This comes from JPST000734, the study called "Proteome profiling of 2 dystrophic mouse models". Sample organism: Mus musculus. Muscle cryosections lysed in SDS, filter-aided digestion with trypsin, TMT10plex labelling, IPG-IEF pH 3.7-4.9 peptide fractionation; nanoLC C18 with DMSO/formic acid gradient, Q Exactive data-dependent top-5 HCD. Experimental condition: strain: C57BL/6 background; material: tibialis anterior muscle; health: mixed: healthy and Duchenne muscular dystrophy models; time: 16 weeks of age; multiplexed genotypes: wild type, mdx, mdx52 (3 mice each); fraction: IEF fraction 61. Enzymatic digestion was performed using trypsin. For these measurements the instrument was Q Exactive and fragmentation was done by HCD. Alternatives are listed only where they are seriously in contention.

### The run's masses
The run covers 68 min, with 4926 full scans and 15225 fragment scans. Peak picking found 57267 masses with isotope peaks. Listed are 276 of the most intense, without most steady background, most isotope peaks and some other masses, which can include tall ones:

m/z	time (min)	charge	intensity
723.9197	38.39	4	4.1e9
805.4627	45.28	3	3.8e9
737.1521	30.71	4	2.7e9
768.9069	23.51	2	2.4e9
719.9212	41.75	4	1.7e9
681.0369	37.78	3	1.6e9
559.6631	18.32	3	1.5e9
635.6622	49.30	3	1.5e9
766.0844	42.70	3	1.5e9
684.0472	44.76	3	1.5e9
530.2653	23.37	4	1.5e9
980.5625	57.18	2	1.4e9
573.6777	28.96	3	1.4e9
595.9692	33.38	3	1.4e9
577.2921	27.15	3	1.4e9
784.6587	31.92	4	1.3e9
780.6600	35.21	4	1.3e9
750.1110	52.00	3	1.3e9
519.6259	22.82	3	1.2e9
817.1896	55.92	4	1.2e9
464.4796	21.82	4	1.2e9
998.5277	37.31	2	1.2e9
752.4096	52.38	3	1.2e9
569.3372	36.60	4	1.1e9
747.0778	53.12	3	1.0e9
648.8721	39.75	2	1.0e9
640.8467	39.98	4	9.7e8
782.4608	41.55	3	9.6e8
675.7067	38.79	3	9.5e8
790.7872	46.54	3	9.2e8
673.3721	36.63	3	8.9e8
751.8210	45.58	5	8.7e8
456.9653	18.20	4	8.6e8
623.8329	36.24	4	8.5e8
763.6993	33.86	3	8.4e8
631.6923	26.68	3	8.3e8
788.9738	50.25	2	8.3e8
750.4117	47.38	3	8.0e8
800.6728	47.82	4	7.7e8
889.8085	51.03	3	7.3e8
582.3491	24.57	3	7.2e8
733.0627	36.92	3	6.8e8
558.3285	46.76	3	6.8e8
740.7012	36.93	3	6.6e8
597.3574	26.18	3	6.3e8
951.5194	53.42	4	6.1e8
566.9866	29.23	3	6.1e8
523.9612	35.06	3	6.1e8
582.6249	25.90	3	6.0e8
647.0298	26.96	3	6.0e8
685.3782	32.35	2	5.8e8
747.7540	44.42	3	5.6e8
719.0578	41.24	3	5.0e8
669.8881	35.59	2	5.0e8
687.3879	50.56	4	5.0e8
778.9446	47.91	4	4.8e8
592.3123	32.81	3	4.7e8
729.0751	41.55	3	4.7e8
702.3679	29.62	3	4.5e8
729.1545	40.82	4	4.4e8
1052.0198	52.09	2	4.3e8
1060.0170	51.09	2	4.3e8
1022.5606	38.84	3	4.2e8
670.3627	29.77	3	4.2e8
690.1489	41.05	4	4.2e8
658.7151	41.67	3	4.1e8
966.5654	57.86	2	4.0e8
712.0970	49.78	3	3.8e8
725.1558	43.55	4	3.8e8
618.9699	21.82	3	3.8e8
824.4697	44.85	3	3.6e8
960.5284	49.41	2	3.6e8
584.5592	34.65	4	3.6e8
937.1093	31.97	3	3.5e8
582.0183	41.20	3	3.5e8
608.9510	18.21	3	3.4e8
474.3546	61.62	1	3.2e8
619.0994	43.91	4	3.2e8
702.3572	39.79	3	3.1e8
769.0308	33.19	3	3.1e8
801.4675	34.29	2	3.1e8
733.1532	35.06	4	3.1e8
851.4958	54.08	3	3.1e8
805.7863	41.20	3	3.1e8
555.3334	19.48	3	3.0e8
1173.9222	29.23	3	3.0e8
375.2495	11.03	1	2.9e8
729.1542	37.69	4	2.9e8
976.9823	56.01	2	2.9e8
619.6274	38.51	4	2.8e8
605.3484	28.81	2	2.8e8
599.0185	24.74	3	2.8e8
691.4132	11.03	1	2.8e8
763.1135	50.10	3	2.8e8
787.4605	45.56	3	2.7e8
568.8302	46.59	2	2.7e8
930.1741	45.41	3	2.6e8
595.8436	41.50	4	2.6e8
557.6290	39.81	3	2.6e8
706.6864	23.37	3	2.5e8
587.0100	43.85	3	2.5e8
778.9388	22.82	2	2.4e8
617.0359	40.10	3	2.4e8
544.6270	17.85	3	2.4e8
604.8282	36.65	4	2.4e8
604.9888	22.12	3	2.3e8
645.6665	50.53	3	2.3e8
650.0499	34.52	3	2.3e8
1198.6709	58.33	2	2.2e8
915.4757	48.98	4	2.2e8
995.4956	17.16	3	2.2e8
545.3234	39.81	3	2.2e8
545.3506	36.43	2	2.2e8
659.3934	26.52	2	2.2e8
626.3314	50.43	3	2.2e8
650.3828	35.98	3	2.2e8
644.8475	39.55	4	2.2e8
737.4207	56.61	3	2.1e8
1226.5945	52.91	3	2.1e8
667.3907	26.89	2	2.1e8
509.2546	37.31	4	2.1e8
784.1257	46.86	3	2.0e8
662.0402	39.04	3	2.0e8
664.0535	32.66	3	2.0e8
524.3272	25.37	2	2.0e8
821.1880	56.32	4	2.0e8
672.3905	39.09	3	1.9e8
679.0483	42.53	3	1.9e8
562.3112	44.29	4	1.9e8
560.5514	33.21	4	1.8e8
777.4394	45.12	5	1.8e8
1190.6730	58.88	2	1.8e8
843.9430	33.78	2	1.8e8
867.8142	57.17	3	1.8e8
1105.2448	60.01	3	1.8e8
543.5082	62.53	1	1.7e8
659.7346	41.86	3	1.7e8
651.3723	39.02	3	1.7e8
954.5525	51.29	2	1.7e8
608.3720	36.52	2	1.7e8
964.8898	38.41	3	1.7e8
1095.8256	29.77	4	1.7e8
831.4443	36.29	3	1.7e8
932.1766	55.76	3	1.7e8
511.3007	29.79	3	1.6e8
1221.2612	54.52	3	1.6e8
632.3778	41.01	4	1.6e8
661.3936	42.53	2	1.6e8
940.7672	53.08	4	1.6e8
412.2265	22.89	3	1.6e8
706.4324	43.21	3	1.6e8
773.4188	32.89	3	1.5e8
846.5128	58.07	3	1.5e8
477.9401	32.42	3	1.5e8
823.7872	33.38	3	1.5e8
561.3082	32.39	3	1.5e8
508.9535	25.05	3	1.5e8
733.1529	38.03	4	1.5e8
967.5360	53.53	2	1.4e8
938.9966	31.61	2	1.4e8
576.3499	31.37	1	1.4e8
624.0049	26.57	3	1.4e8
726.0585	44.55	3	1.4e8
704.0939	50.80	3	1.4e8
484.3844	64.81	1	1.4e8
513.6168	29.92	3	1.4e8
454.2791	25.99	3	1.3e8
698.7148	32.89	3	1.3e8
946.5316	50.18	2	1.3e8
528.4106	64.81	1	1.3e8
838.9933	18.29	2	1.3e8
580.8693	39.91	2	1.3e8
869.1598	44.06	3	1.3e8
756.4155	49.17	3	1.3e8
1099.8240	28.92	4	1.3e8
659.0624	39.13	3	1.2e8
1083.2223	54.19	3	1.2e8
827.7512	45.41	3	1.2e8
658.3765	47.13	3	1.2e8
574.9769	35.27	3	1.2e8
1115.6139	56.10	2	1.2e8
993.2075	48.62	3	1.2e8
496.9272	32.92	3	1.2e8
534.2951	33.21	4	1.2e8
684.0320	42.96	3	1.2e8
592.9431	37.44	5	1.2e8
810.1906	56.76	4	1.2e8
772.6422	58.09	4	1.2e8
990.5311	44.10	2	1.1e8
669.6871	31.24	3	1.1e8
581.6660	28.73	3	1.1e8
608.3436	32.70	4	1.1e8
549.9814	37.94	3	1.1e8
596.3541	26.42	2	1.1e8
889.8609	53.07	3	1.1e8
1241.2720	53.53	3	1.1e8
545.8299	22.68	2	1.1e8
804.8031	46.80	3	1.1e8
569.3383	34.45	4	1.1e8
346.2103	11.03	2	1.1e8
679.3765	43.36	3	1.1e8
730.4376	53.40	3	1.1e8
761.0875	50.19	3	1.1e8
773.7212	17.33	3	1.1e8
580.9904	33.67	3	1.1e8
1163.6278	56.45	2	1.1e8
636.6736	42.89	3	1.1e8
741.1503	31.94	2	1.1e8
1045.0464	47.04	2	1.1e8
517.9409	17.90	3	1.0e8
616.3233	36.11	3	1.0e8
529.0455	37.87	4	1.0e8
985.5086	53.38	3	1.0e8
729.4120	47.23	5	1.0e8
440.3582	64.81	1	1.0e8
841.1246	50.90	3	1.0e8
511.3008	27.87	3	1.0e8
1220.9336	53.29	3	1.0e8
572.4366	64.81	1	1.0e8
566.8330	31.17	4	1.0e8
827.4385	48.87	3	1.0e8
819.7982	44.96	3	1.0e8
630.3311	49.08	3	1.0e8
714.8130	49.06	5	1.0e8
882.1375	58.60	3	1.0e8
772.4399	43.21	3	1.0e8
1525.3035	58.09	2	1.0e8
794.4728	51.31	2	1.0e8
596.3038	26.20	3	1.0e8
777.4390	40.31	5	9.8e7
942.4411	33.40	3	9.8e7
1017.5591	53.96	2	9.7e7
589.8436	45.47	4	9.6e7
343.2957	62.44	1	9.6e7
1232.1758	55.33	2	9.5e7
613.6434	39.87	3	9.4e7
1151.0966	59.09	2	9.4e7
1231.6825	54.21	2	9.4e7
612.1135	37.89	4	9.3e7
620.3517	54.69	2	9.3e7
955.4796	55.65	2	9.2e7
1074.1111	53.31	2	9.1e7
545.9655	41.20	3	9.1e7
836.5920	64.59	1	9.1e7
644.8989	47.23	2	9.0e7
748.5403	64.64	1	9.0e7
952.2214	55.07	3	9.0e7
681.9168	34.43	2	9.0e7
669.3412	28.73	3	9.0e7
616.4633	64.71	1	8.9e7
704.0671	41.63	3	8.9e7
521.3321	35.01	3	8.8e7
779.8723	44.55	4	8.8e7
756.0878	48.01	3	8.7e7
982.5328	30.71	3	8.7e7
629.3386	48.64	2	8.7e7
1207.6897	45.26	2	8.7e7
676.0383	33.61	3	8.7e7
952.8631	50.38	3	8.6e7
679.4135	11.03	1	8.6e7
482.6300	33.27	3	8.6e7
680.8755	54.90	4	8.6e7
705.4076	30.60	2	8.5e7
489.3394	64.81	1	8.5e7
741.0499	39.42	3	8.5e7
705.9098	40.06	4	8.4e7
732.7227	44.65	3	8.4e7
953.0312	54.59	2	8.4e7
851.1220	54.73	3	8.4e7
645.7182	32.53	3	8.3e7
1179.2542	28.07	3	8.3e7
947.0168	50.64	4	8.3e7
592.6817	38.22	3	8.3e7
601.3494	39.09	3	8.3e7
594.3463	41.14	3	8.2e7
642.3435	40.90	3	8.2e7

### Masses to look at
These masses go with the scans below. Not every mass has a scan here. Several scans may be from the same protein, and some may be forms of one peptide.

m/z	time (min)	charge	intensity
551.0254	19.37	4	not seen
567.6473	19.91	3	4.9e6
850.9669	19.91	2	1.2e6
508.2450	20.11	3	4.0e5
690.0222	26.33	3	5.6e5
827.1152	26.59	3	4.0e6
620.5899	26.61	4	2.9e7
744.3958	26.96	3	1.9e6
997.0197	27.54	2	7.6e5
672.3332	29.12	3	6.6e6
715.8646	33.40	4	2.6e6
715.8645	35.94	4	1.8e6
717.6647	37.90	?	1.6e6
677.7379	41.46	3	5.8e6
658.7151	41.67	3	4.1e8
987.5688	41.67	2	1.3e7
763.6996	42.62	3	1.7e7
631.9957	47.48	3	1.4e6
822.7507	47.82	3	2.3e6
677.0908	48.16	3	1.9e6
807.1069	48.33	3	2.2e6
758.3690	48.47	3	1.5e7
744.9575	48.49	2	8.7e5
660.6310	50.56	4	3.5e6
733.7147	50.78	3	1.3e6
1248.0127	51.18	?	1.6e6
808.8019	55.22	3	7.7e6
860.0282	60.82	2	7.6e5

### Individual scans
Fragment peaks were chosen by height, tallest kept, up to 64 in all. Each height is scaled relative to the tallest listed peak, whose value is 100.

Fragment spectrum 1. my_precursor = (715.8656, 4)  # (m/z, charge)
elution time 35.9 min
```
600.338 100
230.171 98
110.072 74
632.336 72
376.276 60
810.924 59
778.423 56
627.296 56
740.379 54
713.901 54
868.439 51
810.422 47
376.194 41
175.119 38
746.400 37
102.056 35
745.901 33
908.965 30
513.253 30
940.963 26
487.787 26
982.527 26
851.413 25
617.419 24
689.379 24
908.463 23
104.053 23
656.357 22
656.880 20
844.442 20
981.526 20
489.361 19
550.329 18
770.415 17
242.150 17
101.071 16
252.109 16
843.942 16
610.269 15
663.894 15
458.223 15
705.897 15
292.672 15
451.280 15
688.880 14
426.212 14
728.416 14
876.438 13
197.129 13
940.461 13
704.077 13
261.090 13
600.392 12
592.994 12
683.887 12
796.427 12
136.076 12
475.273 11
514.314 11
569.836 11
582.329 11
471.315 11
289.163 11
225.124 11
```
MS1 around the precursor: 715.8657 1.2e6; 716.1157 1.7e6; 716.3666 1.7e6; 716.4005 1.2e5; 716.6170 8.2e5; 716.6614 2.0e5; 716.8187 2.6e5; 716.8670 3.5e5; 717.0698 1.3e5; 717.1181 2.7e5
Fragment matches: {"y1": 175.119, "y2": 289.163, "y3": 376.194, "y4": 513.253, "y5": 627.296, "y6": 740.379, "y7": 868.439, "y8": 981.526, "b6²⁺": 632.336, "b7²⁺": 688.880, "b8²⁺": 745.901, "b9²⁺": 810.422, "b11²⁺": 940.461, "y5-NH3": 610.269, "y7-NH3": 851.413, "y7-NH3²⁺": 426.212, "immonium Q": 101.071, "immonium E": 102.056, "immonium M": 104.053, "immonium H": 110.072, "whole tag": 230.171, "b7²⁺ M+1": 689.379, "b8²⁺ M+1": 746.400, "b9²⁺ M+1": 810.924, "b11²⁺ M+1": 940.963}
Top hit: (+229.16)-K(+229.16)K(+100.02)M(+15.99)EGDLNEMEIQLNHSNR
Assignment confidence: 85%

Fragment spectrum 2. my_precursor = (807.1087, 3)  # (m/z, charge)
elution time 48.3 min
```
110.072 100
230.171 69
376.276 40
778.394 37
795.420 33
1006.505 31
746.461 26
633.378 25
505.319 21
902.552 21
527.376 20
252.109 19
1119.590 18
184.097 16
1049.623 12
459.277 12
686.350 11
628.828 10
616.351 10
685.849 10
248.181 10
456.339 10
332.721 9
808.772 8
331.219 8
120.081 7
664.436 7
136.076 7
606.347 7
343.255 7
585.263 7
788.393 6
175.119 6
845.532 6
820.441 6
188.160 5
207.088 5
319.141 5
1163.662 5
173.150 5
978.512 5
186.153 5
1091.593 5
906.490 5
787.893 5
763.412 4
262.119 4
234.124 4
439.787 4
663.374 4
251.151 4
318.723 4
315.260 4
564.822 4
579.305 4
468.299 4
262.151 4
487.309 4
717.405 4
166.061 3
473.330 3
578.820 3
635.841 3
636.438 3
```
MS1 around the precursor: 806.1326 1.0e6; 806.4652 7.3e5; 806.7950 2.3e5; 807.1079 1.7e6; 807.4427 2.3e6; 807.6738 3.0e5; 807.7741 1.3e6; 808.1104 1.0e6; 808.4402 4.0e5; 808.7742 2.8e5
Fragment matches: {"y1": 376.276, "y2": 505.319, "y3": 633.378, "y4": 746.461, "y5": 845.532, "y6": 902.552, "y7": 1049.623, "y8": 1163.662, "b1": 331.219, "b2": 459.277, "b3": 606.347, "b5": 778.394, "b6": 1006.505, "b7": 1119.590, "b8²⁺": 628.828, "b9²⁺": 685.849, "b11²⁺": 787.893, "y2-H2O": 487.309, "y3-NH3": 616.351, "a6": 978.512, "a7": 1091.593, "internal NF-CO": 234.124, "internal IH": 251.151, "internal HN": 252.109, "internal NF": 262.119, "internal NFG": 319.141, "immonium H": 110.072, "immonium F": 120.081, "whole tag": 230.171, "b9²⁺ M+1": 686.350, "b11²⁺ M+1": 788.393}
Top hit: (+229.16)-TQFGDK(+100.02)IHNFGVIQEK(+229.16)
Assignment confidence: 90%

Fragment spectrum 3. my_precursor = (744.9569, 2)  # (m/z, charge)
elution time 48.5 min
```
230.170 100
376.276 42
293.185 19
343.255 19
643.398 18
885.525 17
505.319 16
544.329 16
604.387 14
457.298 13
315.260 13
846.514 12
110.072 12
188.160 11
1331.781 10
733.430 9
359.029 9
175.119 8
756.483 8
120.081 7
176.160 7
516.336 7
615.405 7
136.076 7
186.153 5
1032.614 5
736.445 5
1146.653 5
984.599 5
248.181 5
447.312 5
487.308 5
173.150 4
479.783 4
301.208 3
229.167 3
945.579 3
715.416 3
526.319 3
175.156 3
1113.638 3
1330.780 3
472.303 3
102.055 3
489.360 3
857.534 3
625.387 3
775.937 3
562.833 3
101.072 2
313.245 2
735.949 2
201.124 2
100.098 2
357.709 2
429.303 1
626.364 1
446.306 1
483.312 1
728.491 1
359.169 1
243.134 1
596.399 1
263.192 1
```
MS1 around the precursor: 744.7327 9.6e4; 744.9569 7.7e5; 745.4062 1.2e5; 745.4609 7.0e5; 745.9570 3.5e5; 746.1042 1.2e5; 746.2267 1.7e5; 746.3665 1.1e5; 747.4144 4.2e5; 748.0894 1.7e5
Fragment matches: {"y1": 376.276, "y2": 505.319, "y3": 604.387, "y4": 733.430, "y5": 846.514, "y6": 945.579, "y7": 1032.614, "y8": 1146.653, "b1": 343.255, "b2": 457.298, "b3": 544.329, "b4": 643.398, "b5": 756.483, "b6": 885.525, "b7": 984.599, "b8": 1113.638, "y2-H2O": 487.308, "y4-H2O": 715.416, "b3-H2O": 526.319, "b4-H2O": 625.387, "a1": 315.260, "a2": 429.303, "a3": 516.336, "a4": 615.405, "a5": 728.491, "a6": 857.534, "precursor-H2O²⁺": 735.949, "precursor-NH3²⁺": 736.445, "internal LE": 243.134, "immonium E": 102.055, "whole tag": 230.170}
Top hit: (+229.16)-LNSVLEVEK(+229.16)
Assignment confidence: 99%

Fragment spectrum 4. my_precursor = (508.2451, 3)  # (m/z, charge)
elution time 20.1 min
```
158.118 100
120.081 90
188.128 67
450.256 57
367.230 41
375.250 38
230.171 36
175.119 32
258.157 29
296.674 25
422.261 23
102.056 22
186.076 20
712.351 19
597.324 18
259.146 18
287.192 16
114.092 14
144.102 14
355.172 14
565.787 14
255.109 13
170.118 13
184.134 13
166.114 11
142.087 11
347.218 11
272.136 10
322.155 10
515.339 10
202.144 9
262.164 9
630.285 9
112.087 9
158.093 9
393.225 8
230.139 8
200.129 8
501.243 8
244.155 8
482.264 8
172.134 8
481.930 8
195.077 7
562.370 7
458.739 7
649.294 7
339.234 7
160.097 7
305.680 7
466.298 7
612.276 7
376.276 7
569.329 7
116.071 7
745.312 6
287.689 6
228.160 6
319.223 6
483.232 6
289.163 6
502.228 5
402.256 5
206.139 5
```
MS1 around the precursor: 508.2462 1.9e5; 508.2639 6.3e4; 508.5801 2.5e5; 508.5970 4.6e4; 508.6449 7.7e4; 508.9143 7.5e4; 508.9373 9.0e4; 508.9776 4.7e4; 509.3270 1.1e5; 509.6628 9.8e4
Fragment matches: {"y1": 175.119, "y2": 322.155, "b1": 367.230, "b2": 466.298, "b3²⁺": 262.164, "b4²⁺": 305.680, "y1-NH3": 158.093, "y2-CH4SO": 258.157, "y4-CH4SO": 502.228, "y5-CH4SO": 649.294, "b4-H2O²⁺": 296.674, "a1": 339.234, "immonium E": 102.056, "immonium R-NH3": 112.087, "immonium F": 120.081, "whole tag": 230.171}
Top hit: (+229.16)-HVGSAEFEDM(+15.99)R
Assignment confidence: 99%

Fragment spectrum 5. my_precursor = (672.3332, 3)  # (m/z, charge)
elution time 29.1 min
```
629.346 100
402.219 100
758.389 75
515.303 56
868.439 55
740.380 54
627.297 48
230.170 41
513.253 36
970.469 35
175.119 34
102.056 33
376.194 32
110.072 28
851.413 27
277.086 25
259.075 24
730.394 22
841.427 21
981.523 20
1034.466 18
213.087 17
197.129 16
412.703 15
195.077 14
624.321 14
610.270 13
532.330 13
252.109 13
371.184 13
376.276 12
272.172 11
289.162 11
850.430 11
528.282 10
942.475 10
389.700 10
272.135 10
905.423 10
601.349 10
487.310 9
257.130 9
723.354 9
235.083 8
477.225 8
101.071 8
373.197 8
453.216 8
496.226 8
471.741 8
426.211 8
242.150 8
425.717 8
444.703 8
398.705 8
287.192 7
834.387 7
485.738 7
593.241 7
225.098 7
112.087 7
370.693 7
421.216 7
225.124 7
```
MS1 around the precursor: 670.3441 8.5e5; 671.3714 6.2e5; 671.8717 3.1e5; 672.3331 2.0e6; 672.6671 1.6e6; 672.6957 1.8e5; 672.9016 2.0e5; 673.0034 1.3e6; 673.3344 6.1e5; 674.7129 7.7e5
Relative to scan 1, the neutral mass is about 845.46 Da lighter. Shared peaks include scan 1's y1, y2, y3, y4, y5, y6, y7 and y8.
Fragment matches: {"y1": 175.119, "y2": 289.162, "y3": 376.194, "y4": 513.253, "y4²⁺": 257.130, "y5": 627.297, "y6": 740.380, "y6²⁺": 370.693, "y7": 868.439, "y8": 981.523, "b1": 287.192, "b2": 402.219, "b3": 515.303, "b4": 629.346, "b5": 758.389, "b6": 905.423, "b7": 1034.466, "y2-NH3": 272.135, "y4-NH3": 496.226, "y5-NH3": 610.270, "y6-NH3": 723.354, "y7-H2O": 850.430, "y7-NH3": 851.413, "y7-H2O²⁺": 425.717, "y7-NH3²⁺": 426.211, "b6-CH4SO": 841.427, "b7-CH4SO": 970.469, "a3": 487.310, "a4": 601.349, "a5": 730.394, "internal HS": 225.098, "internal IQ": 242.150, "internal NH": 252.109, "internal EM(+15.99)-H2O": 259.075, "internal EM(+15.99)": 277.086, "immonium Q": 101.071, "immonium E": 102.056, "immonium H": 110.072, "immonium R-NH3": 112.087, "whole tag": 230.170}
Top hit: (+229.16)-GDLNEM(+15.99)EIQLNHSNR
Assignment confidence: 99%

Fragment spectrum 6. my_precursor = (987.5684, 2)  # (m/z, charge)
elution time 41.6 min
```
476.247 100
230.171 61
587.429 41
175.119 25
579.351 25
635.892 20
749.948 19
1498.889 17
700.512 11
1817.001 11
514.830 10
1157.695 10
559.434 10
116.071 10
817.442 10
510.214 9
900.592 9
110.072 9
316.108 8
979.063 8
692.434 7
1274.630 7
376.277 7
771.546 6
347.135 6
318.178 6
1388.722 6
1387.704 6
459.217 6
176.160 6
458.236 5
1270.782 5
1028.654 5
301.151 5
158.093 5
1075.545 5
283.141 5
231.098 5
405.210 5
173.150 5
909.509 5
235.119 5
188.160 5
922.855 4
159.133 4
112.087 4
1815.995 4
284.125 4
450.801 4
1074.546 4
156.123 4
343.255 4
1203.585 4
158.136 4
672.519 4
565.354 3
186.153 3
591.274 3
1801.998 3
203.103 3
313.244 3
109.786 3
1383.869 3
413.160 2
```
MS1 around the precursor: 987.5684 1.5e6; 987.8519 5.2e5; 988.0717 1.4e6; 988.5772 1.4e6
Fragment matches: {"y1": 175.119, "y2": 318.178, "y3": 405.210, "y4": 476.247, "y5": 591.274, "y7": 817.442, "y9": 1074.546, "y10": 1203.585, "y11": 1274.630, "y12": 1387.704, "b1": 587.429, "b2": 700.512, "b3": 771.546, "b4": 900.592, "b5": 1028.654, "b6": 1157.695, "b6²⁺": 579.351, "b7": 1270.782, "b7²⁺": 635.892, "b8": 1383.869, "b8²⁺": 692.434, "b9": 1498.889, "b9²⁺": 749.948, "y1-NH3": 158.093, "y2-NH3": 301.151, "y4-H2O": 458.236, "y4-NH3": 459.217, "a1": 559.434, "a2": 672.519, "precursor-NH3²⁺": 979.063, "internal SE(+14.02)-CO": 203.103, "internal SE(+14.02)": 231.098, "immonium R-NH3": 112.087, "whole tag": 230.171, "y9 M+1": 1075.545}
Top hit: (+229.16)-K(+229.16)IAEQELLDASE(+14.02)R
Assignment confidence: 90%

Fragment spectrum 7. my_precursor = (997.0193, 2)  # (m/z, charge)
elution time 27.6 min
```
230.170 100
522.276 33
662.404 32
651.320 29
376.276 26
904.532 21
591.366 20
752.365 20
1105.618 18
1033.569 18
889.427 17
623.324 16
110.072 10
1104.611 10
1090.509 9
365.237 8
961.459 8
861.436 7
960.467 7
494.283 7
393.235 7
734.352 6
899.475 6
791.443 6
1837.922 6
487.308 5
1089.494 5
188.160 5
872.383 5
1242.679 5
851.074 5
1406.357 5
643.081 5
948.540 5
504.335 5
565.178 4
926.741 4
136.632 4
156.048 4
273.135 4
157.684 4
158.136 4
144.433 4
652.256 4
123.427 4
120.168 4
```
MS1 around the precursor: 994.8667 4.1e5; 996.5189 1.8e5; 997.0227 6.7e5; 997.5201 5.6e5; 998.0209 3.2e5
Fragment matches: {"y1": 376.276, "y2": 504.335, "y3": 591.366, "y4": 662.404, "y5": 791.443, "y6": 904.532, "y7": 1033.569, "y8": 1104.611, "b1": 393.235, "b2": 522.276, "b3": 651.320, "b4": 752.365, "b5": 889.427, "b6": 960.467, "b7": 1089.494, "y2-NH3": 487.308, "b4-H2O": 734.352, "a1": 365.237, "a2": 494.283, "a3": 623.324, "a5": 861.436, "immonium H": 110.072, "whole tag": 230.170}
Top hit: (+229.16)-YEETHAELEASQK(+229.16)
Assignment confidence: 99%

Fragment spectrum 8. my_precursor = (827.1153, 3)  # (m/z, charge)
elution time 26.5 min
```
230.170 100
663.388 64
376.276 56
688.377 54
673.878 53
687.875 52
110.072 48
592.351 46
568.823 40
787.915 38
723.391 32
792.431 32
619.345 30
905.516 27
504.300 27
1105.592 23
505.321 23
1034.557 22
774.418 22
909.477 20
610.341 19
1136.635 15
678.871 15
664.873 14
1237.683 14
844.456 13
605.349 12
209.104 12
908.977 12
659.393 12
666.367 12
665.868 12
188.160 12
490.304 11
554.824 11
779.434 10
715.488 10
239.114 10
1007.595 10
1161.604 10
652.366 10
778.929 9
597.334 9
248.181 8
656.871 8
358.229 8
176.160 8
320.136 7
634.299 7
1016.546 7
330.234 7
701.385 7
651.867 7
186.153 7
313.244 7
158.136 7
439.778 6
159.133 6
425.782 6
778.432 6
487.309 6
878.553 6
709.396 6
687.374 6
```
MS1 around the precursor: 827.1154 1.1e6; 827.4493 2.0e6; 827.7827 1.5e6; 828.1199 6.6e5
Fragment matches: {"y1": 376.276, "y2": 505.321, "y3": 592.351, "y4": 663.388, "y5": 792.431, "y6": 905.516, "y7": 1034.557, "y8": 1105.592, "b1": 358.229, "b2": 715.488, "b3": 878.553, "b3²⁺": 439.778, "b4": 1007.595, "b4²⁺": 504.300, "b5": 1136.635, "b5²⁺": 568.823, "b6": 1237.683, "b6²⁺": 619.345, "b7²⁺": 687.875, "b8²⁺": 723.391, "b9²⁺": 787.915, "b10²⁺": 844.456, "b11²⁺": 908.977, "y2-H2O": 487.309, "y5-H2O": 774.418, "y7-H2O": 1016.546, "b6-H2O²⁺": 610.341, "b7-H2O²⁺": 678.871, "a1": 330.234, "internal HA": 209.104, "internal TH": 239.114, "immonium H": 110.072, "whole tag": 230.170, "b7²⁺ M+1": 688.377, "b11²⁺ M+1": 909.477}
Top hit: (+229.16)-QK(+229.16)YEETHAELEASQ(+0.98)K(+229.16)
Assignment confidence: 99%

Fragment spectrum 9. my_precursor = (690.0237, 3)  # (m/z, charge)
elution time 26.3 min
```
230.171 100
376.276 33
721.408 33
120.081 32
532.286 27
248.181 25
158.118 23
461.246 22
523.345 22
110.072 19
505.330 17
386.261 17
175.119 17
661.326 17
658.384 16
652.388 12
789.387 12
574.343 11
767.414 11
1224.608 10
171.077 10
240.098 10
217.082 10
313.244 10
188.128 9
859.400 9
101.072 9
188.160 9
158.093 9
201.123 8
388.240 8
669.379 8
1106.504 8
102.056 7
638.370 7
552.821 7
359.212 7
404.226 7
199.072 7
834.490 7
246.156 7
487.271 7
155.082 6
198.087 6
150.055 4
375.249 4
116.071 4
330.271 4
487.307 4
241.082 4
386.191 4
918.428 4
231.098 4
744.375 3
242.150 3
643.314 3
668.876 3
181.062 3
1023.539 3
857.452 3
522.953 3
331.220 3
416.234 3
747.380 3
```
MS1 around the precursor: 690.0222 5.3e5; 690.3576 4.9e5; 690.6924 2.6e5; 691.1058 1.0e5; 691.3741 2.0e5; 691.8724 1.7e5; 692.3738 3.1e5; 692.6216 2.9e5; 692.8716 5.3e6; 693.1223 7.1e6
Fragment matches: {"y1": 175.119, "y2": 246.156, "y4": 404.226, "y5": 461.246, "y6": 532.286, "y7": 661.326, "y8": 789.387, "y9": 918.428, "y11": 1106.504, "b2": 505.330, "b4": 721.408, "b5": 834.490, "y1-NH3": 158.093, "y7-H2O": 643.314, "y8-H2O²⁺": 386.191, "internal K(+229.16)TD": 574.343, "immonium Q": 101.072, "immonium E": 102.056, "immonium F": 120.081, "whole tag": 230.171}
Top hit: FK(+229.16)TDLQSTEQEAGGTAR
Assignment confidence: 99%

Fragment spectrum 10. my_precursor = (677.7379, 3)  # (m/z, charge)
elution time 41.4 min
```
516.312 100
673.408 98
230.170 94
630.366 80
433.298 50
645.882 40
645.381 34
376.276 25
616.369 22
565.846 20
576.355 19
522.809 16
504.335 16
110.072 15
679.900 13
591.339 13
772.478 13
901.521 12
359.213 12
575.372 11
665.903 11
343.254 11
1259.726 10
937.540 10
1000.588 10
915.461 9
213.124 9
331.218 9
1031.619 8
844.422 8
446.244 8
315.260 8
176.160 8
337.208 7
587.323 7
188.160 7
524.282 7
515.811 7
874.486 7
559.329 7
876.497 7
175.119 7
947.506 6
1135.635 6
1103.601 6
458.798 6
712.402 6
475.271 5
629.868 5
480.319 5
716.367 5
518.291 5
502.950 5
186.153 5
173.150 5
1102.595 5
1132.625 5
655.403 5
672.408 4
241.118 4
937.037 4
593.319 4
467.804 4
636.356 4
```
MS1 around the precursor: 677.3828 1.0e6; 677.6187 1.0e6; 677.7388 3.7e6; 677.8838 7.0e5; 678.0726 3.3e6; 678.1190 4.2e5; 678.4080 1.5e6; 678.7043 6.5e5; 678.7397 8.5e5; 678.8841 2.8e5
Fragment matches: {"y1": 376.276, "y2": 433.298, "y3": 576.355, "y4": 673.408, "y4²⁺": 337.208, "y5": 772.478, "y6": 901.521, "y7": 1000.588, "b1": 359.213, "b2": 446.244, "b3": 559.329, "b4²⁺": 458.798, "b5": 1031.619, "b5²⁺": 516.312, "b6²⁺": 565.846, "b7": 1259.726, "b7²⁺": 630.366, "b8²⁺": 679.900, "y4-H2O": 655.403, "a1": 331.218, "internal PE(+14.02)-CO": 213.124, "internal PE(+14.02)": 241.118, "whole tag": 230.170}
Top hit: (+229.16)-ESLK(+229.16)DVEVPE(+14.02)GK(+229.16)
Assignment confidence: 90%

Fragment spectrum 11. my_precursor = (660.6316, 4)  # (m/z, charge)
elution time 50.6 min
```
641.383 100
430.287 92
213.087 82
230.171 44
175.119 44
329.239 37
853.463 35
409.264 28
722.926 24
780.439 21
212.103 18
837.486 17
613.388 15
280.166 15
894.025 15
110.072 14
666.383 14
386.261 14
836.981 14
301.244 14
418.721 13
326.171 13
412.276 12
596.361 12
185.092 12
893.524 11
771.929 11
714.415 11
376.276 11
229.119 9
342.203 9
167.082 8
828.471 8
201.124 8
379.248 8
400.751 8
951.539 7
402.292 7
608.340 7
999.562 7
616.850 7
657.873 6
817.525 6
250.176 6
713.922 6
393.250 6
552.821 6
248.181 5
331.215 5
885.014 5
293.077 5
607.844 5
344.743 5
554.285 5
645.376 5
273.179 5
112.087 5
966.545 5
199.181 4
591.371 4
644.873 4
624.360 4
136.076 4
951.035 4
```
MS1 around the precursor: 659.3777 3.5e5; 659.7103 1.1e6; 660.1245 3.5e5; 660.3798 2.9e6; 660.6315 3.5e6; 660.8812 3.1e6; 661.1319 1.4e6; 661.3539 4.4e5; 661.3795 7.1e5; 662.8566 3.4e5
Fragment matches: {"y1": 175.119, "y3²⁺": 344.743, "y4": 817.525, "y4²⁺": 409.264, "y4³⁺": 273.179, "y7²⁺": 552.821, "y8²⁺": 616.850, "y9²⁺": 666.383, "y10²⁺": 722.926, "y11²⁺": 780.439, "y12²⁺": 836.981, "y13²⁺": 893.524, "y14²⁺": 951.035, "y15²⁺": 999.562, "b1": 329.239, "b2": 430.287, "b4": 641.383, "b6": 853.463, "b7": 966.545, "y4-NH3²⁺": 400.751, "y8-H2O²⁺": 607.844, "y8-NH3²⁺": 608.340, "y9-NH3²⁺": 657.873, "y10-H2O²⁺": 713.922, "y10-NH3²⁺": 714.415, "y11-NH3²⁺": 771.929, "y12-NH3²⁺": 828.471, "y13-NH3²⁺": 885.014, "b2-H2O": 412.276, "b4-NH3": 624.360, "a1": 301.244, "a2": 402.292, "a4": 613.388, "internal PD-CO": 185.092, "internal DL-CO": 201.124, "internal PN": 212.103, "internal PD": 213.087, "internal DL": 229.119, "internal PDL": 326.171, "internal DLL": 342.203, "internal PDLLD": 554.285, "immonium R-NH3": 112.087, "whole tag": 230.171, "y12²⁺ M+1": 837.486, "y13²⁺ M+1": 894.025, "y14²⁺ M+1": 951.539}
Top hit: (+229.16)-VTPNPDLLDLVQTADEK(+229.16)RR isolated at M+1
Assignment confidence: 99%

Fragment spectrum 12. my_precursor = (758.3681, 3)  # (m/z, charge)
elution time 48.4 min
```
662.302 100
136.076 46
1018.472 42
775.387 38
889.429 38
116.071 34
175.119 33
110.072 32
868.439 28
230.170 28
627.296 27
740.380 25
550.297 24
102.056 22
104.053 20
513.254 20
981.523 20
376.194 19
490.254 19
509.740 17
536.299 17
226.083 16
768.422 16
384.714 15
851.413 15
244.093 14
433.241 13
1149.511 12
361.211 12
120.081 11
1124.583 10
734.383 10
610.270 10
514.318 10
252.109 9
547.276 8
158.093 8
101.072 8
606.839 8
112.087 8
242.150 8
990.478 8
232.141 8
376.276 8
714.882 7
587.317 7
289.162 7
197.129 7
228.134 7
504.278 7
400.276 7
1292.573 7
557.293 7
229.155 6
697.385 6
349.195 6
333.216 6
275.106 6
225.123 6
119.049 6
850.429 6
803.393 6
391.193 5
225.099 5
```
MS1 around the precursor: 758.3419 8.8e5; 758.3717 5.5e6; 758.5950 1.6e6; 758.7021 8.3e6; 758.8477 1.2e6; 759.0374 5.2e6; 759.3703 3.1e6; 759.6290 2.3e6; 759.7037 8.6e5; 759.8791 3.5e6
Against scan 5, this peptide measures about 258.10 Da heavier. The peaks in common include scan 5's y1, y2, y3, y4, y5, y6, y7 and y8. Shifted by that mass: scan 5's b7 to 1292.573 (b9 here).
Fragment matches: {"y1": 175.119, "y2": 289.162, "y3": 376.194, "y4": 513.254, "y5": 627.296, "y6": 740.380, "y7": 868.439, "y8": 981.523, "y9": 1124.583, "b1": 361.211, "b2": 490.254, "b3": 547.276, "b4": 662.302, "b5": 775.387, "b6": 889.429, "b7": 1018.472, "b8": 1149.511, "b9": 1292.573, "y1-NH3": 158.093, "y5-NH3": 610.270, "y7-H2O": 850.429, "y7-NH3": 851.413, "a1": 333.216, "a7": 990.478, "internal HS": 225.099, "internal NE-H2O": 226.083, "internal LN": 228.134, "internal IQ": 242.150, "internal NE": 244.093, "internal NH": 252.109, "internal ME(+14.02)": 275.106, "immonium Q": 101.072, "immonium E": 102.056, "immonium M": 104.053, "immonium H": 110.072, "immonium R-NH3": 112.087, "whole tag": 230.170}
Top hit: (+229.16)-MEGDLNEME(+14.02)IQLNHSNR
Assignment confidence: 90%

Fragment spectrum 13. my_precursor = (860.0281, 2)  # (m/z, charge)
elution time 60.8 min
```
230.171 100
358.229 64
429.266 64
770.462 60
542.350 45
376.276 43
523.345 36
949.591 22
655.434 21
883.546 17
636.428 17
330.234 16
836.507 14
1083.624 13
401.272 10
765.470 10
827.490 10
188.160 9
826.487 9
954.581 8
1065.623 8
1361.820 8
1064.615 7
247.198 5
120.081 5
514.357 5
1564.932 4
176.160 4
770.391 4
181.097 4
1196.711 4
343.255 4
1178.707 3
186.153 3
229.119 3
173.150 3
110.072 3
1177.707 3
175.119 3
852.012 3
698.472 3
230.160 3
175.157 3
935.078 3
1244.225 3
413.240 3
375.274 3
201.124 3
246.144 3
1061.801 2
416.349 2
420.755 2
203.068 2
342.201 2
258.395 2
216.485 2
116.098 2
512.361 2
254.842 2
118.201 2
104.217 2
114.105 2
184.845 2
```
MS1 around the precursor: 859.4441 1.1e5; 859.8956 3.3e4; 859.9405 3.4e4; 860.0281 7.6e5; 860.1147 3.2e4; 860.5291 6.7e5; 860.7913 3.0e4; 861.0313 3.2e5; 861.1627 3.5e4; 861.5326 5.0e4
Fragment matches: {"y1": 376.276, "y2": 523.345, "y3": 636.428, "y4": 765.470, "y5": 836.507, "y6": 949.591, "y7": 1064.615, "y8": 1177.707, "y10": 1361.820, "b1": 358.229, "b2": 429.266, "b3": 542.350, "b4": 655.434, "b5": 770.462, "b6": 883.546, "b7": 954.581, "b8": 1083.624, "b9": 1196.711, "b8-H2O": 1065.623, "b9-H2O": 1178.707, "a1": 330.234, "a2": 401.272, "a3": 514.357, "internal LD-CO": 201.124, "internal LD": 229.119, "internal LLD": 342.201, "internal ALLD": 413.240, "immonium F": 120.081, "whole tag": 230.171}
Top hit: (+229.16)-QALLDIAELFK(+229.16)
Assignment confidence: 99%

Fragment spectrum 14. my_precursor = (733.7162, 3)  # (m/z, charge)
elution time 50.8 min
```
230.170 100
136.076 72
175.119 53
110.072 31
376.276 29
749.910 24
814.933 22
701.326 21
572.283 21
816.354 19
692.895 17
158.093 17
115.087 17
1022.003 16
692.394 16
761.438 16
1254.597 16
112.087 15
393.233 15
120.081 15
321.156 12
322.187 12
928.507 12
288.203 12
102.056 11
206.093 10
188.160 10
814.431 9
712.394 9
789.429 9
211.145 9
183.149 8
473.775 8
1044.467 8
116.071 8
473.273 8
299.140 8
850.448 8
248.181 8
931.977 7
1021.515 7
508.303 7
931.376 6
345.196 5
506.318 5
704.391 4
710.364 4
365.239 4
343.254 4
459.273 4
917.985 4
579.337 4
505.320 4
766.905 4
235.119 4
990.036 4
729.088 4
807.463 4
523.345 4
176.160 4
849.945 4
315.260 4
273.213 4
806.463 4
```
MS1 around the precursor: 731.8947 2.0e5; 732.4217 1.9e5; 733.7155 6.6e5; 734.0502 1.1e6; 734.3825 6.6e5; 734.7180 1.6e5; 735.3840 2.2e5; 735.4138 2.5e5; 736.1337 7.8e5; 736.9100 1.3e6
Fragment matches: {"y1": 175.119, "y4": 572.283, "y5": 701.326, "y6": 816.354, "y7": 931.376, "y8": 1044.467, "y10": 1254.597, "b1": 393.233, "b2": 506.318, "b5": 789.429, "b6²⁺": 473.273, "b10²⁺": 692.394, "b11²⁺": 749.910, "b12²⁺": 814.431, "b13²⁺": 849.945, "y1-NH3": 158.093, "y2-NH3": 321.156, "b6-NH3": 928.507, "a1": 365.239, "a5": 761.438, "internal PL-CO": 183.149, "internal PL": 211.145, "immonium E": 102.056, "immonium R-NH3": 112.087, "immonium Y": 136.076, "whole tag": 230.170, "b6²⁺ M+1": 473.775, "b10²⁺ M+1": 692.895, "b13²⁺ M+1": 850.448}
Top hit: (+229.16)-YLD(-18.01)SVRPLLDDEAYYR
Assignment confidence: 70%
Other candidates: (+229.16)-YLDS(-18.01)VRPLLDDEAYYR, probability 15%
Localization is not certain.

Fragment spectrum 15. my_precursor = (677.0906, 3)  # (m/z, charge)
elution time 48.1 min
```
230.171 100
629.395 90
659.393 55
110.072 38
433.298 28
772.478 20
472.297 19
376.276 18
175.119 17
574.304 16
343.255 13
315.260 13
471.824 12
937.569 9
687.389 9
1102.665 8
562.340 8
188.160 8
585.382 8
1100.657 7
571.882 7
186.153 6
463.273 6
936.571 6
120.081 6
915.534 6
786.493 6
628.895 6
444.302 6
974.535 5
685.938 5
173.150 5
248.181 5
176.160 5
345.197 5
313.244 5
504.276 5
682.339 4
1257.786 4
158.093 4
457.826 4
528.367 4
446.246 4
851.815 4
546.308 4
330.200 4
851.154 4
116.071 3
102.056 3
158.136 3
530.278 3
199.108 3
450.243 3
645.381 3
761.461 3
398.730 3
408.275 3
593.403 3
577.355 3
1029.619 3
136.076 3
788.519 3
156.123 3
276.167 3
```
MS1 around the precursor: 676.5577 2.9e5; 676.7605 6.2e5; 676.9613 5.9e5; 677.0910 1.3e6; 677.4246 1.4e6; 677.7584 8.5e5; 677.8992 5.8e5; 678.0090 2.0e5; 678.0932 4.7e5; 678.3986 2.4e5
Fragment matches: {"y1": 376.276, "y2": 433.298, "y3": 562.340, "y4": 659.393, "y4²⁺": 330.200, "y5": 772.478, "y7": 974.535, "b1": 343.255, "b2": 472.297, "b3": 585.382, "b4²⁺": 471.824, "b5²⁺": 528.367, "b6²⁺": 571.882, "b7": 1257.786, "b7²⁺": 629.395, "b8²⁺": 685.938, "a1": 315.260, "a2": 444.302, "immonium E": 102.056, "whole tag": 230.171}
Top hit: (+229.16)-IEIK(+229.16)LSDIPEGK(+229.16)
Assignment confidence: 99%

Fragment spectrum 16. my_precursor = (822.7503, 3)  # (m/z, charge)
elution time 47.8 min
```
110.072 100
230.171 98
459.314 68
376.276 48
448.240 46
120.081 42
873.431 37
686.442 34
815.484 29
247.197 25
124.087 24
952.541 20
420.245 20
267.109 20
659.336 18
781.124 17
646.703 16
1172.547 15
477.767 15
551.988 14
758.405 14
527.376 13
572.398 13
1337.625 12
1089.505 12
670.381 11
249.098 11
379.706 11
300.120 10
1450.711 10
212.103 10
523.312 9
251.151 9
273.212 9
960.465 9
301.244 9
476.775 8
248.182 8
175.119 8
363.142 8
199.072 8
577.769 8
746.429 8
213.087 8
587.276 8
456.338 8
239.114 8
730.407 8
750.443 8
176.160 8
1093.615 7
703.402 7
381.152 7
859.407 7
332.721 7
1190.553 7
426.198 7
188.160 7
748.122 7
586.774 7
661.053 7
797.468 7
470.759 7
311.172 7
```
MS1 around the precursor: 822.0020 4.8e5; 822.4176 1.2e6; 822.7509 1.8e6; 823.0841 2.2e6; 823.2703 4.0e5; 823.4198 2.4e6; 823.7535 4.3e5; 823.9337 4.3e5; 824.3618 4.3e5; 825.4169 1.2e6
Fragment matches: {"y1": 376.276, "y2": 523.312, "y4": 750.443, "b1": 448.240, "b3": 659.336, "b4": 758.405, "b5": 873.431, "b6": 960.465, "b7": 1089.505, "b8": 1190.553, "b9": 1337.625, "b10": 1450.711, "y2-CH4SO": 459.314, "y3-CH4SO": 572.398, "y4-CH4SO": 686.442, "y5-CH4SO": 815.484, "y6-CH4SO": 952.541, "b8-H2O": 1172.547, "a1": 420.245, "a4": 730.407, "internal PNV": 311.172, "internal HEN-H2O": 363.142, "internal HEN": 381.152, "internal PNVD": 426.198, "immonium H": 110.072, "immonium F": 120.081, "whole tag": 230.171}
Top hit: (+229.16)-W(+31.99)PNVDSETFLHENIM(+15.99)K(+229.16)
Assignment confidence: 90%

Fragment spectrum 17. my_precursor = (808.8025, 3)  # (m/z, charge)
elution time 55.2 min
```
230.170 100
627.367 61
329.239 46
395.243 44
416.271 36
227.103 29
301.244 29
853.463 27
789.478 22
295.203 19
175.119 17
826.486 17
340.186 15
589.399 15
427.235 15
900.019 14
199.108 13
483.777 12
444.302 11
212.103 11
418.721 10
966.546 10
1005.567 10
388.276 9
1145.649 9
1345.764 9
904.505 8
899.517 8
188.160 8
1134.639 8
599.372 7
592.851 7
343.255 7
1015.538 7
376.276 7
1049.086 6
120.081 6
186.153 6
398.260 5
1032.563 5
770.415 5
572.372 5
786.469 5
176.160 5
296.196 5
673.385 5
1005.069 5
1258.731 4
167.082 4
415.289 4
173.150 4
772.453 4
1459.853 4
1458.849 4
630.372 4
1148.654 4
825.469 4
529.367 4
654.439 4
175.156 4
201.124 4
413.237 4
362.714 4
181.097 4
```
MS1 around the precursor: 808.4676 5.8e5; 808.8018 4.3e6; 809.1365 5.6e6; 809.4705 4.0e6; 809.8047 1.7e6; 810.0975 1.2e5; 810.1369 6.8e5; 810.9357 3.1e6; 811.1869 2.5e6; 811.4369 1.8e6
Fragment matches: {"y1": 175.119, "y3": 589.399, "y3²⁺": 295.203, "y5": 789.478, "y5²⁺": 395.243, "y6": 904.505, "y7": 1032.563, "y8": 1145.649, "y9": 1258.731, "y10": 1345.764, "y10²⁺": 673.385, "y11": 1458.849, "y12²⁺": 786.469, "y14²⁺": 899.517, "y16²⁺": 1005.069, "b1": 329.239, "b2": 416.271, "b4": 627.367, "b6": 853.463, "b7": 966.546, "y3-NH3": 572.372, "y5-NH3": 772.453, "y7-NH3": 1015.538, "b2-H2O": 398.260, "b9-H2O": 1148.654, "a1": 301.244, "a2": 388.276, "a4": 599.372, "a6": 825.469, "internal PE-CO": 199.108, "internal LS": 201.124, "internal PN": 212.103, "internal PE": 227.103, "internal PEL": 340.186, "internal GK(+229.16)": 415.289, "whole tag": 230.170, "y14²⁺ M+1": 900.019, "y16²⁺ M+1": 1005.567, "y11 M+1": 1459.853}
Top hit: (+229.16)-VSPNPELLSLLQN(+0.98)AEGK(+229.16)R
Assignment confidence: 99%

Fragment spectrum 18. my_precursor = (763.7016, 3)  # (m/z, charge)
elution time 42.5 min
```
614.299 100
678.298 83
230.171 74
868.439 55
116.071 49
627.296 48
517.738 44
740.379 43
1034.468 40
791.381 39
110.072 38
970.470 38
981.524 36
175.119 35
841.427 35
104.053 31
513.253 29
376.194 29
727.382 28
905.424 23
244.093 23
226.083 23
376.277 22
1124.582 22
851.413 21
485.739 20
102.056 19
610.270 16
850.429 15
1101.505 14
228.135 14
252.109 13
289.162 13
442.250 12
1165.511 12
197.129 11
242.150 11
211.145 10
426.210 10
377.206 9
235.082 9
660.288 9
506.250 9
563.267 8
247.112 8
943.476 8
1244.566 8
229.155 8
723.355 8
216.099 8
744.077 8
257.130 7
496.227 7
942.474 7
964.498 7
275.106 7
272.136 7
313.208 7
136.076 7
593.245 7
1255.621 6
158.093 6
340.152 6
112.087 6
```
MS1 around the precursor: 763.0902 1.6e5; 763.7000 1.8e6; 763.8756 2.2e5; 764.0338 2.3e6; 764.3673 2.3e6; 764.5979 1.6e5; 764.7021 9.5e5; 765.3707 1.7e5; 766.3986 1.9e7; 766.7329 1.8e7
Relative to scan 12, the neutral mass is about 16.00 Da heavier. The peaks in common include that scan's y2, y3, y4, y5, y6, y7, y8 and y9. Moved by the same mass: scan 12's b1 to 377.206, b2 to 506.250, b3 to 563.267, b4 to 678.298, b5 to 791.381.
Fragment matches: {"y1": 175.119, "y2": 289.162, "y3": 376.194, "y4": 513.253, "y4²⁺": 257.130, "y5": 627.296, "y6": 740.379, "y7": 868.439, "y8": 981.524, "y9": 1124.582, "y10": 1255.621, "b1": 377.206, "b2": 506.250, "b3": 563.267, "b4": 678.298, "b5": 791.381, "b6": 905.424, "b7": 1034.468, "b8": 1165.511, "y1-NH3": 158.093, "y2-NH3": 272.136, "y4-NH3": 496.227, "y5-NH3": 610.270, "y6-NH3": 723.355, "y7-H2O": 850.429, "y7-NH3": 851.413, "y7-NH3²⁺": 426.210, "y8-NH3": 964.498, "b2-CH4SO": 442.250, "b4-CH4SO": 614.299, "b4-H2O": 660.288, "b5-CH4SO": 727.382, "b6-CH4SO": 841.427, "b7-CH4SO": 970.470, "b8-CH4SO": 1101.505, "b9-CH4SO": 1244.566, "internal NE-CO": 216.099, "internal NE-H2O": 226.083, "internal LN": 228.135, "internal IQ": 242.150, "internal NE": 244.093, "internal ME(+14.02)-CO": 247.112, "internal NH": 252.109, "internal ME(+14.02)": 275.106, "immonium E": 102.056, "immonium M": 104.053, "immonium H": 110.072, "immonium R-NH3": 112.087, "whole tag": 230.171}
Top hit: (+229.16)-M(+15.99)EGDLNEME(+14.02)IQLNHSNR
Assignment confidence: 90%

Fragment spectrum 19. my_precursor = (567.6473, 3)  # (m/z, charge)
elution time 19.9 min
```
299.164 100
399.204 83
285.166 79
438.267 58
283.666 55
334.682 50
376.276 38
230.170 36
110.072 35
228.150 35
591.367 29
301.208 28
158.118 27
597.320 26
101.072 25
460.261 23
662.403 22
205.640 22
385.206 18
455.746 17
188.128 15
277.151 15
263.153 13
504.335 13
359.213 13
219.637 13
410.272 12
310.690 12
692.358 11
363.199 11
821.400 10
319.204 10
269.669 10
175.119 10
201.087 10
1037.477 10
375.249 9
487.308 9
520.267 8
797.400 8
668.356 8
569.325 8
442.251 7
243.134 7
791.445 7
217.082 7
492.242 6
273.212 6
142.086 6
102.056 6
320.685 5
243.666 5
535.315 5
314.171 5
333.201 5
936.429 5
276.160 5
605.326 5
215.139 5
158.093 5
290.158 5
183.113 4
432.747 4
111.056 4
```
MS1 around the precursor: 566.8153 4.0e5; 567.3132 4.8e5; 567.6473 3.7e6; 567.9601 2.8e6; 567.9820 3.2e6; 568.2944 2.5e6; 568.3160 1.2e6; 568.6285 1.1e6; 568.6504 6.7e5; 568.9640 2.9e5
Against scan 7, the neutral mass is about 292.10 Da lighter. Shared peaks include that scan's y1, y2, y3, y4 and y5. Moved by the same mass: that scan's b3 to 359.213 (b1 here), b4 to 460.261 (b2 here), b5 to 597.320 (b3 here), b6 to 668.356 (b4 here), b7 to 797.400 (b5 here).
Fragment matches: {"y1": 376.276, "y2": 504.335, "y3": 591.367, "y4": 662.403, "y5": 791.445, "b1": 359.213, "b2": 460.261, "b3": 597.320, "b3²⁺": 299.164, "b4": 668.356, "b4²⁺": 334.682, "b5": 797.400, "b5²⁺": 399.204, "b6²⁺": 455.746, "b7²⁺": 520.267, "y2-NH3": 487.308, "b2-H2O": 442.251, "b3-H2O²⁺": 290.158, "a3": 569.325, "internal AE": 201.087, "internal EL-CO": 215.139, "internal EL": 243.134, "internal AEL": 314.171, "immonium Q": 101.072, "immonium E": 102.056, "immonium H": 110.072, "whole tag": 230.170}
Top hit: (+229.16)-ETHAELEASQK(+229.16)
Assignment confidence: 99%

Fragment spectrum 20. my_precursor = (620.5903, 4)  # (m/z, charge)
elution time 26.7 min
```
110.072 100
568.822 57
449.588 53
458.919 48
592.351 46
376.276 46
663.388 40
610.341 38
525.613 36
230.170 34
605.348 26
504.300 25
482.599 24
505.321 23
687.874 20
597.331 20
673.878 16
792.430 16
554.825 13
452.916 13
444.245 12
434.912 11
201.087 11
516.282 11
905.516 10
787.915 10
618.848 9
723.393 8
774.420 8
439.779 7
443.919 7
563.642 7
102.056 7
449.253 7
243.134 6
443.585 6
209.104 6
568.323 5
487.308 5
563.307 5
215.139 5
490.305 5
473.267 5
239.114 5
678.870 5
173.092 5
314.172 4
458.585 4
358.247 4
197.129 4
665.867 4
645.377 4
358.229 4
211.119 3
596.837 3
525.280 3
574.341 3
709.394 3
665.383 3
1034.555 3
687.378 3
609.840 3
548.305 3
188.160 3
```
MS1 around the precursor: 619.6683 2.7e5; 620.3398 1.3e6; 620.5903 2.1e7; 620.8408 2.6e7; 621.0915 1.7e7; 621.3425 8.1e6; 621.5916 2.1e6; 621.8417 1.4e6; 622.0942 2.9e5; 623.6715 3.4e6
Same neutral mass as scan 8, at another charge and at about the same time. The peaks in common include that scan's b9²⁺, y1, y2, y3, y4, y5, y6 and y7.
Fragment matches: {"y1": 376.276, "y2": 505.321, "y3": 592.351, "y4": 663.388, "y5": 792.430, "y6": 905.516, "y7": 1034.555, "b1": 358.229, "b2²⁺": 358.247, "b3²⁺": 439.779, "b4²⁺": 504.300, "b5²⁺": 568.822, "b7²⁺": 687.874, "b7³⁺": 458.919, "b8²⁺": 723.393, "b8³⁺": 482.599, "b9²⁺": 787.915, "b9³⁺": 525.613, "b10³⁺": 563.307, "y2-H2O": 487.308, "y3-H2O": 574.341, "y4-H2O": 645.377, "y5-H2O": 774.420, "b6-H2O²⁺": 610.341, "b7-H2O²⁺": 678.870, "internal AE-CO": 173.092, "internal AE": 201.087, "internal HA": 209.104, "internal TH-CO": 211.119, "internal EL-CO": 215.139, "internal TH": 239.114, "internal EL": 243.134, "internal AEL": 314.172, "immonium E": 102.056, "immonium H": 110.072, "whole tag": 230.170, "b10³⁺ M+1": 563.642}
Top hit: (+229.16)-QK(+229.16)YEETHAELEASQ(+0.98)K(+229.16)
Assignment confidence: 99%

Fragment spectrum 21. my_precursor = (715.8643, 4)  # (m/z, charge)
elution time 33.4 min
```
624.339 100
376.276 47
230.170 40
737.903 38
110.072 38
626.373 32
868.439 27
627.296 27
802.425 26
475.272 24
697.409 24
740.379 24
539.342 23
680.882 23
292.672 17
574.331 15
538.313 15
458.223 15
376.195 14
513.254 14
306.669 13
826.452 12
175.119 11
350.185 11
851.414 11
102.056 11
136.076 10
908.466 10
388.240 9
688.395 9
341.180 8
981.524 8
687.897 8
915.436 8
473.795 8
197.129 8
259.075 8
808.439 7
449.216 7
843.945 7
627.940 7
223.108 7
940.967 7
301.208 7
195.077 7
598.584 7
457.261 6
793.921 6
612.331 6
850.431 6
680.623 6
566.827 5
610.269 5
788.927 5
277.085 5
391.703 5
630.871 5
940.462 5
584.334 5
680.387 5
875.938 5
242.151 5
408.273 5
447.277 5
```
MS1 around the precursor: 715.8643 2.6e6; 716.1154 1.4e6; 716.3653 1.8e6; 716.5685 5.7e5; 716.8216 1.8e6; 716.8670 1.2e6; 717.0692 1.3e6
Same precursor as scan 1, but 2 min earlier. A modification may sit on another residue here, which would move the fragments between the two sites. The peaks in common include scan 1's b11²⁺, y1, y3, y4, y5, y6, y7 and y8.
Fragment matches: {"y1": 175.119, "y3": 376.195, "y4": 513.254, "y5": 627.296, "y6": 740.379, "y7": 868.439, "y8": 981.524, "b2²⁺": 408.273, "b3²⁺": 473.795, "b4²⁺": 538.313, "b5²⁺": 566.827, "b6²⁺": 624.339, "b7²⁺": 680.882, "b8²⁺": 737.903, "b9²⁺": 802.425, "b10²⁺": 875.938, "b11²⁺": 940.462, "y5-NH3": 610.269, "y7-H2O": 850.431, "y7-NH3": 851.414, "internal IQ": 242.151, "internal EM(+15.99)-H2O": 259.075, "internal EM(+15.99)": 277.085, "immonium E": 102.056, "immonium H": 110.072, "whole tag": 230.170, "b11²⁺ M+1": 940.967}
Top hit: (+229.16)-K(+229.16)K(+100.02)MEGDLNEM(+15.99)EIQLNHSNR
Assignment confidence: 90%

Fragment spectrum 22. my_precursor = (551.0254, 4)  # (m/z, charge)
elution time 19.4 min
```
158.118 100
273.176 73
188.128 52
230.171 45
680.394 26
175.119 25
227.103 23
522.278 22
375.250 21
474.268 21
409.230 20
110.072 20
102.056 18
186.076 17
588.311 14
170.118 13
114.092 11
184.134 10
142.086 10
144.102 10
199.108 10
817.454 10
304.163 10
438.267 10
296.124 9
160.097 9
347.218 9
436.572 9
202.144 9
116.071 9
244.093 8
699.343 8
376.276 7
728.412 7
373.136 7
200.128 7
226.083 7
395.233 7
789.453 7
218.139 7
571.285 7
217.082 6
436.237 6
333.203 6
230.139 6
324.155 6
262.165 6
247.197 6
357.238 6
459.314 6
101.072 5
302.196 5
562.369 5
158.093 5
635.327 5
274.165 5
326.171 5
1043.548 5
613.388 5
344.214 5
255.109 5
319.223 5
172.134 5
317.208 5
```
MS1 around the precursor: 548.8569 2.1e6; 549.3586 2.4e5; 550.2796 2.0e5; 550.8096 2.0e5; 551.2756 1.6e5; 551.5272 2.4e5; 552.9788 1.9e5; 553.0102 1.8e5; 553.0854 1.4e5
Fragment matches: {"y1": 175.119, "y2": 304.163, "y4": 474.268, "y5": 588.311, "b2": 438.267, "b4": 680.394, "b5": 817.454, "b5²⁺": 409.230, "b7": 1043.548, "b7²⁺": 522.278, "b9²⁺": 635.327, "y1-NH3": 158.093, "y5-NH3": 571.285, "y6-NH3": 699.343, "internal PEP": 324.155, "immonium Q": 101.072, "immonium E": 102.056, "immonium H": 110.072, "whole tag": 230.171}
Top hit: (+229.16)-HALEHPEPESEQNGLER
Assignment confidence: 99%

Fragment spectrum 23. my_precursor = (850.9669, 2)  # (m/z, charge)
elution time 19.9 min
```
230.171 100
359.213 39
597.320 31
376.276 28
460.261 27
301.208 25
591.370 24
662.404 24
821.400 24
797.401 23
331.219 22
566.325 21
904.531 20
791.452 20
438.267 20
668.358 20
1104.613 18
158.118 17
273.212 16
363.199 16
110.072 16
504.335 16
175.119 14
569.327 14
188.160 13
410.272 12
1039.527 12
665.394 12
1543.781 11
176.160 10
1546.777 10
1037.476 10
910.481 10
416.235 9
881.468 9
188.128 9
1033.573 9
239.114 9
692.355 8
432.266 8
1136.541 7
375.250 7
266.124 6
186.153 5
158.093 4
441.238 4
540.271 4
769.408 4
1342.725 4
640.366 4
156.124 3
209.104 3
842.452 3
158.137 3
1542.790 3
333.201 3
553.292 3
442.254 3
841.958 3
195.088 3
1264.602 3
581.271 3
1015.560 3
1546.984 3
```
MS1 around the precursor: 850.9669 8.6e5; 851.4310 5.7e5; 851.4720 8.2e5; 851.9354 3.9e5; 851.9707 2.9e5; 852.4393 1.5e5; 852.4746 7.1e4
The same neutral mass as scan 19, at another charge and at about the same time. Shared peaks include that scan's b3, b4, b5, y1, y2, y3, y4 and y5.
Fragment matches: {"y1": 376.276, "y2": 504.335, "y3": 591.370, "y4": 662.404, "y5": 791.452, "y6": 904.531, "y7": 1033.573, "y8": 1104.613, "y10": 1342.725, "b1": 359.213, "b2": 460.261, "b3": 597.320, "b4": 668.358, "b5": 797.401, "b6": 910.481, "b7": 1039.527, "y7-H2O": 1015.560, "b2-H2O": 442.254, "a1": 331.219, "a2": 432.266, "a3": 569.327, "a4": 640.366, "a5": 769.408, "precursor-H2O²⁺": 841.958, "precursor-NH3²⁺": 842.452, "internal HA": 209.104, "internal TH": 239.114, "immonium H": 110.072, "whole tag": 230.171}
Top hit: (+229.16)-ETHAELEASQK(+229.16)
Assignment confidence: 99%

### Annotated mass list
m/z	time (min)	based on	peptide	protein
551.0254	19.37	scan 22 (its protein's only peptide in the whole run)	(+229.16)-HALEHPEPESEQNGLER	Ankrd2 (rests on one peptide)
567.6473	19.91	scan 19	(+229.16)-ETHAELEASQK(+229.16)	Myh1 (or a close relative)
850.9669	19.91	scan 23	(+229.16)-ETHAELEASQK(+229.16)	Myh1 (or a close relative)
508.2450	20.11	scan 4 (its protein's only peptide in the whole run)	(+229.16)-HVGSAEFEDM(+15.99)R	Col6a6 (rests on one peptide)
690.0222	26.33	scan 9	FK(+229.16)TDLQSTEQEAGGTAR	Obscn
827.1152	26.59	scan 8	(+229.16)-QK(+229.16)YEETHAELEASQ(+0.98)K(+229.16)	Myh1 (or a close relative)
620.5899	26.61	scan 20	(+229.16)-QK(+229.16)YEETHAELEASQ(+0.98)K(+229.16)	Myh1 (or a close relative)
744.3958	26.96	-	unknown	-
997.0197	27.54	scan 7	(+229.16)-YEETHAELEASQK(+229.16)	Myh1 (or a close relative)
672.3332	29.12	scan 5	(+229.16)-GDLNEM(+15.99)EIQLNHSNR	Myh1 (or a close relative)
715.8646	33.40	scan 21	(+229.16)-K(+229.16)K(+100.02)MEGDLNEM(+15.99)EIQLNHSNR	Myh1 (or a close relative)
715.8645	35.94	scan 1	(+229.16)-K(+229.16)K(+100.02)M(+15.99)EGDLNEMEIQLNHSNR	Myh1 (or a close relative)
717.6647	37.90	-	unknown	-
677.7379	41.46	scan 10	(+229.16)-ESLK(+229.16)DVEVPE(+14.02)GK(+229.16)	Obscn
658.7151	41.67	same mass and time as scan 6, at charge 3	(+229.16)-K(+229.16)IAEQELLDASE(+14.02)R	Myh1 (or a close relative)
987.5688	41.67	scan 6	(+229.16)-K(+229.16)IAEQELLDASE(+14.02)R	Myh1 (or a close relative)
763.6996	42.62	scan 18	(+229.16)-M(+15.99)EGDLNEME(+14.02)IQLNHSNR	Myh1 (or a close relative)
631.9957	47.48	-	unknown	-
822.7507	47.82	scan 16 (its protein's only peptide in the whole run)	(+229.16)-W(+31.99)PNVDSETFLHENIM(+15.99)K(+229.16)	Fbxo40 (rests on one peptide)
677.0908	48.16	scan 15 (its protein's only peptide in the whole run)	(+229.16)-IEIK(+229.16)LSDIPEGK(+229.16)	Uqcrfs1 (rests on one peptide)
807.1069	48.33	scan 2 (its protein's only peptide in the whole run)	(+229.16)-TQFGDK(+100.02)IHNFGVIQEK(+229.16)	Acadvl (rests on one peptide)
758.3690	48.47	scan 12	(+229.16)-MEGDLNEME(+14.02)IQLNHSNR	Myh1 (or a close relative)
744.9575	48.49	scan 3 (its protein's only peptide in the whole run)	(+229.16)-LNSVLEVEK(+229.16)	Mdn1 (rests on one peptide)
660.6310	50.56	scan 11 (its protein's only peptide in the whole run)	(+229.16)-VTPNPDLLDLVQTADEK(+229.16)RR isolated at M+1	Synpo (rests on one peptide)
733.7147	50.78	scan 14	(+229.16)-YLD(-18.01)SVRPLLDDEAYYR (site uncertain)	Cpt1b
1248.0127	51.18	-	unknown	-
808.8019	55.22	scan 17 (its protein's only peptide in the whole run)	(+229.16)-VSPNPELLSLLQN(+0.98)AEGK(+229.16)R	Synpo2 (rests on one peptide)
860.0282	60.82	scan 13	(+229.16)-QALLDIAELFK(+229.16)	Cpt1b

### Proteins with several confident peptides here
- Scans 1, 5, 6, 7, 8, 12, 18, 19, 20, 21 and 23: 7 peptides of Myosin-1 (Myh1, Q5SX40). These scans cover residues 1465-1479, 1623-1641 and 1707-1719 of its 1942 residues. Each could also come from a close relative.
- Scans 9 and 10: 2 peptides of Obscurin (Obscn, A2AAJ9). These scans cover residues 3621-3632 and 5015-5031 of its 8886 residues.
- Scans 13 and 14: 2 peptides of Carnitine O-palmitoyltransferase 1, muscle isoform (Cpt1b, Q924X2). These scans cover residues 188-203 and 756-766 of its 772 residues.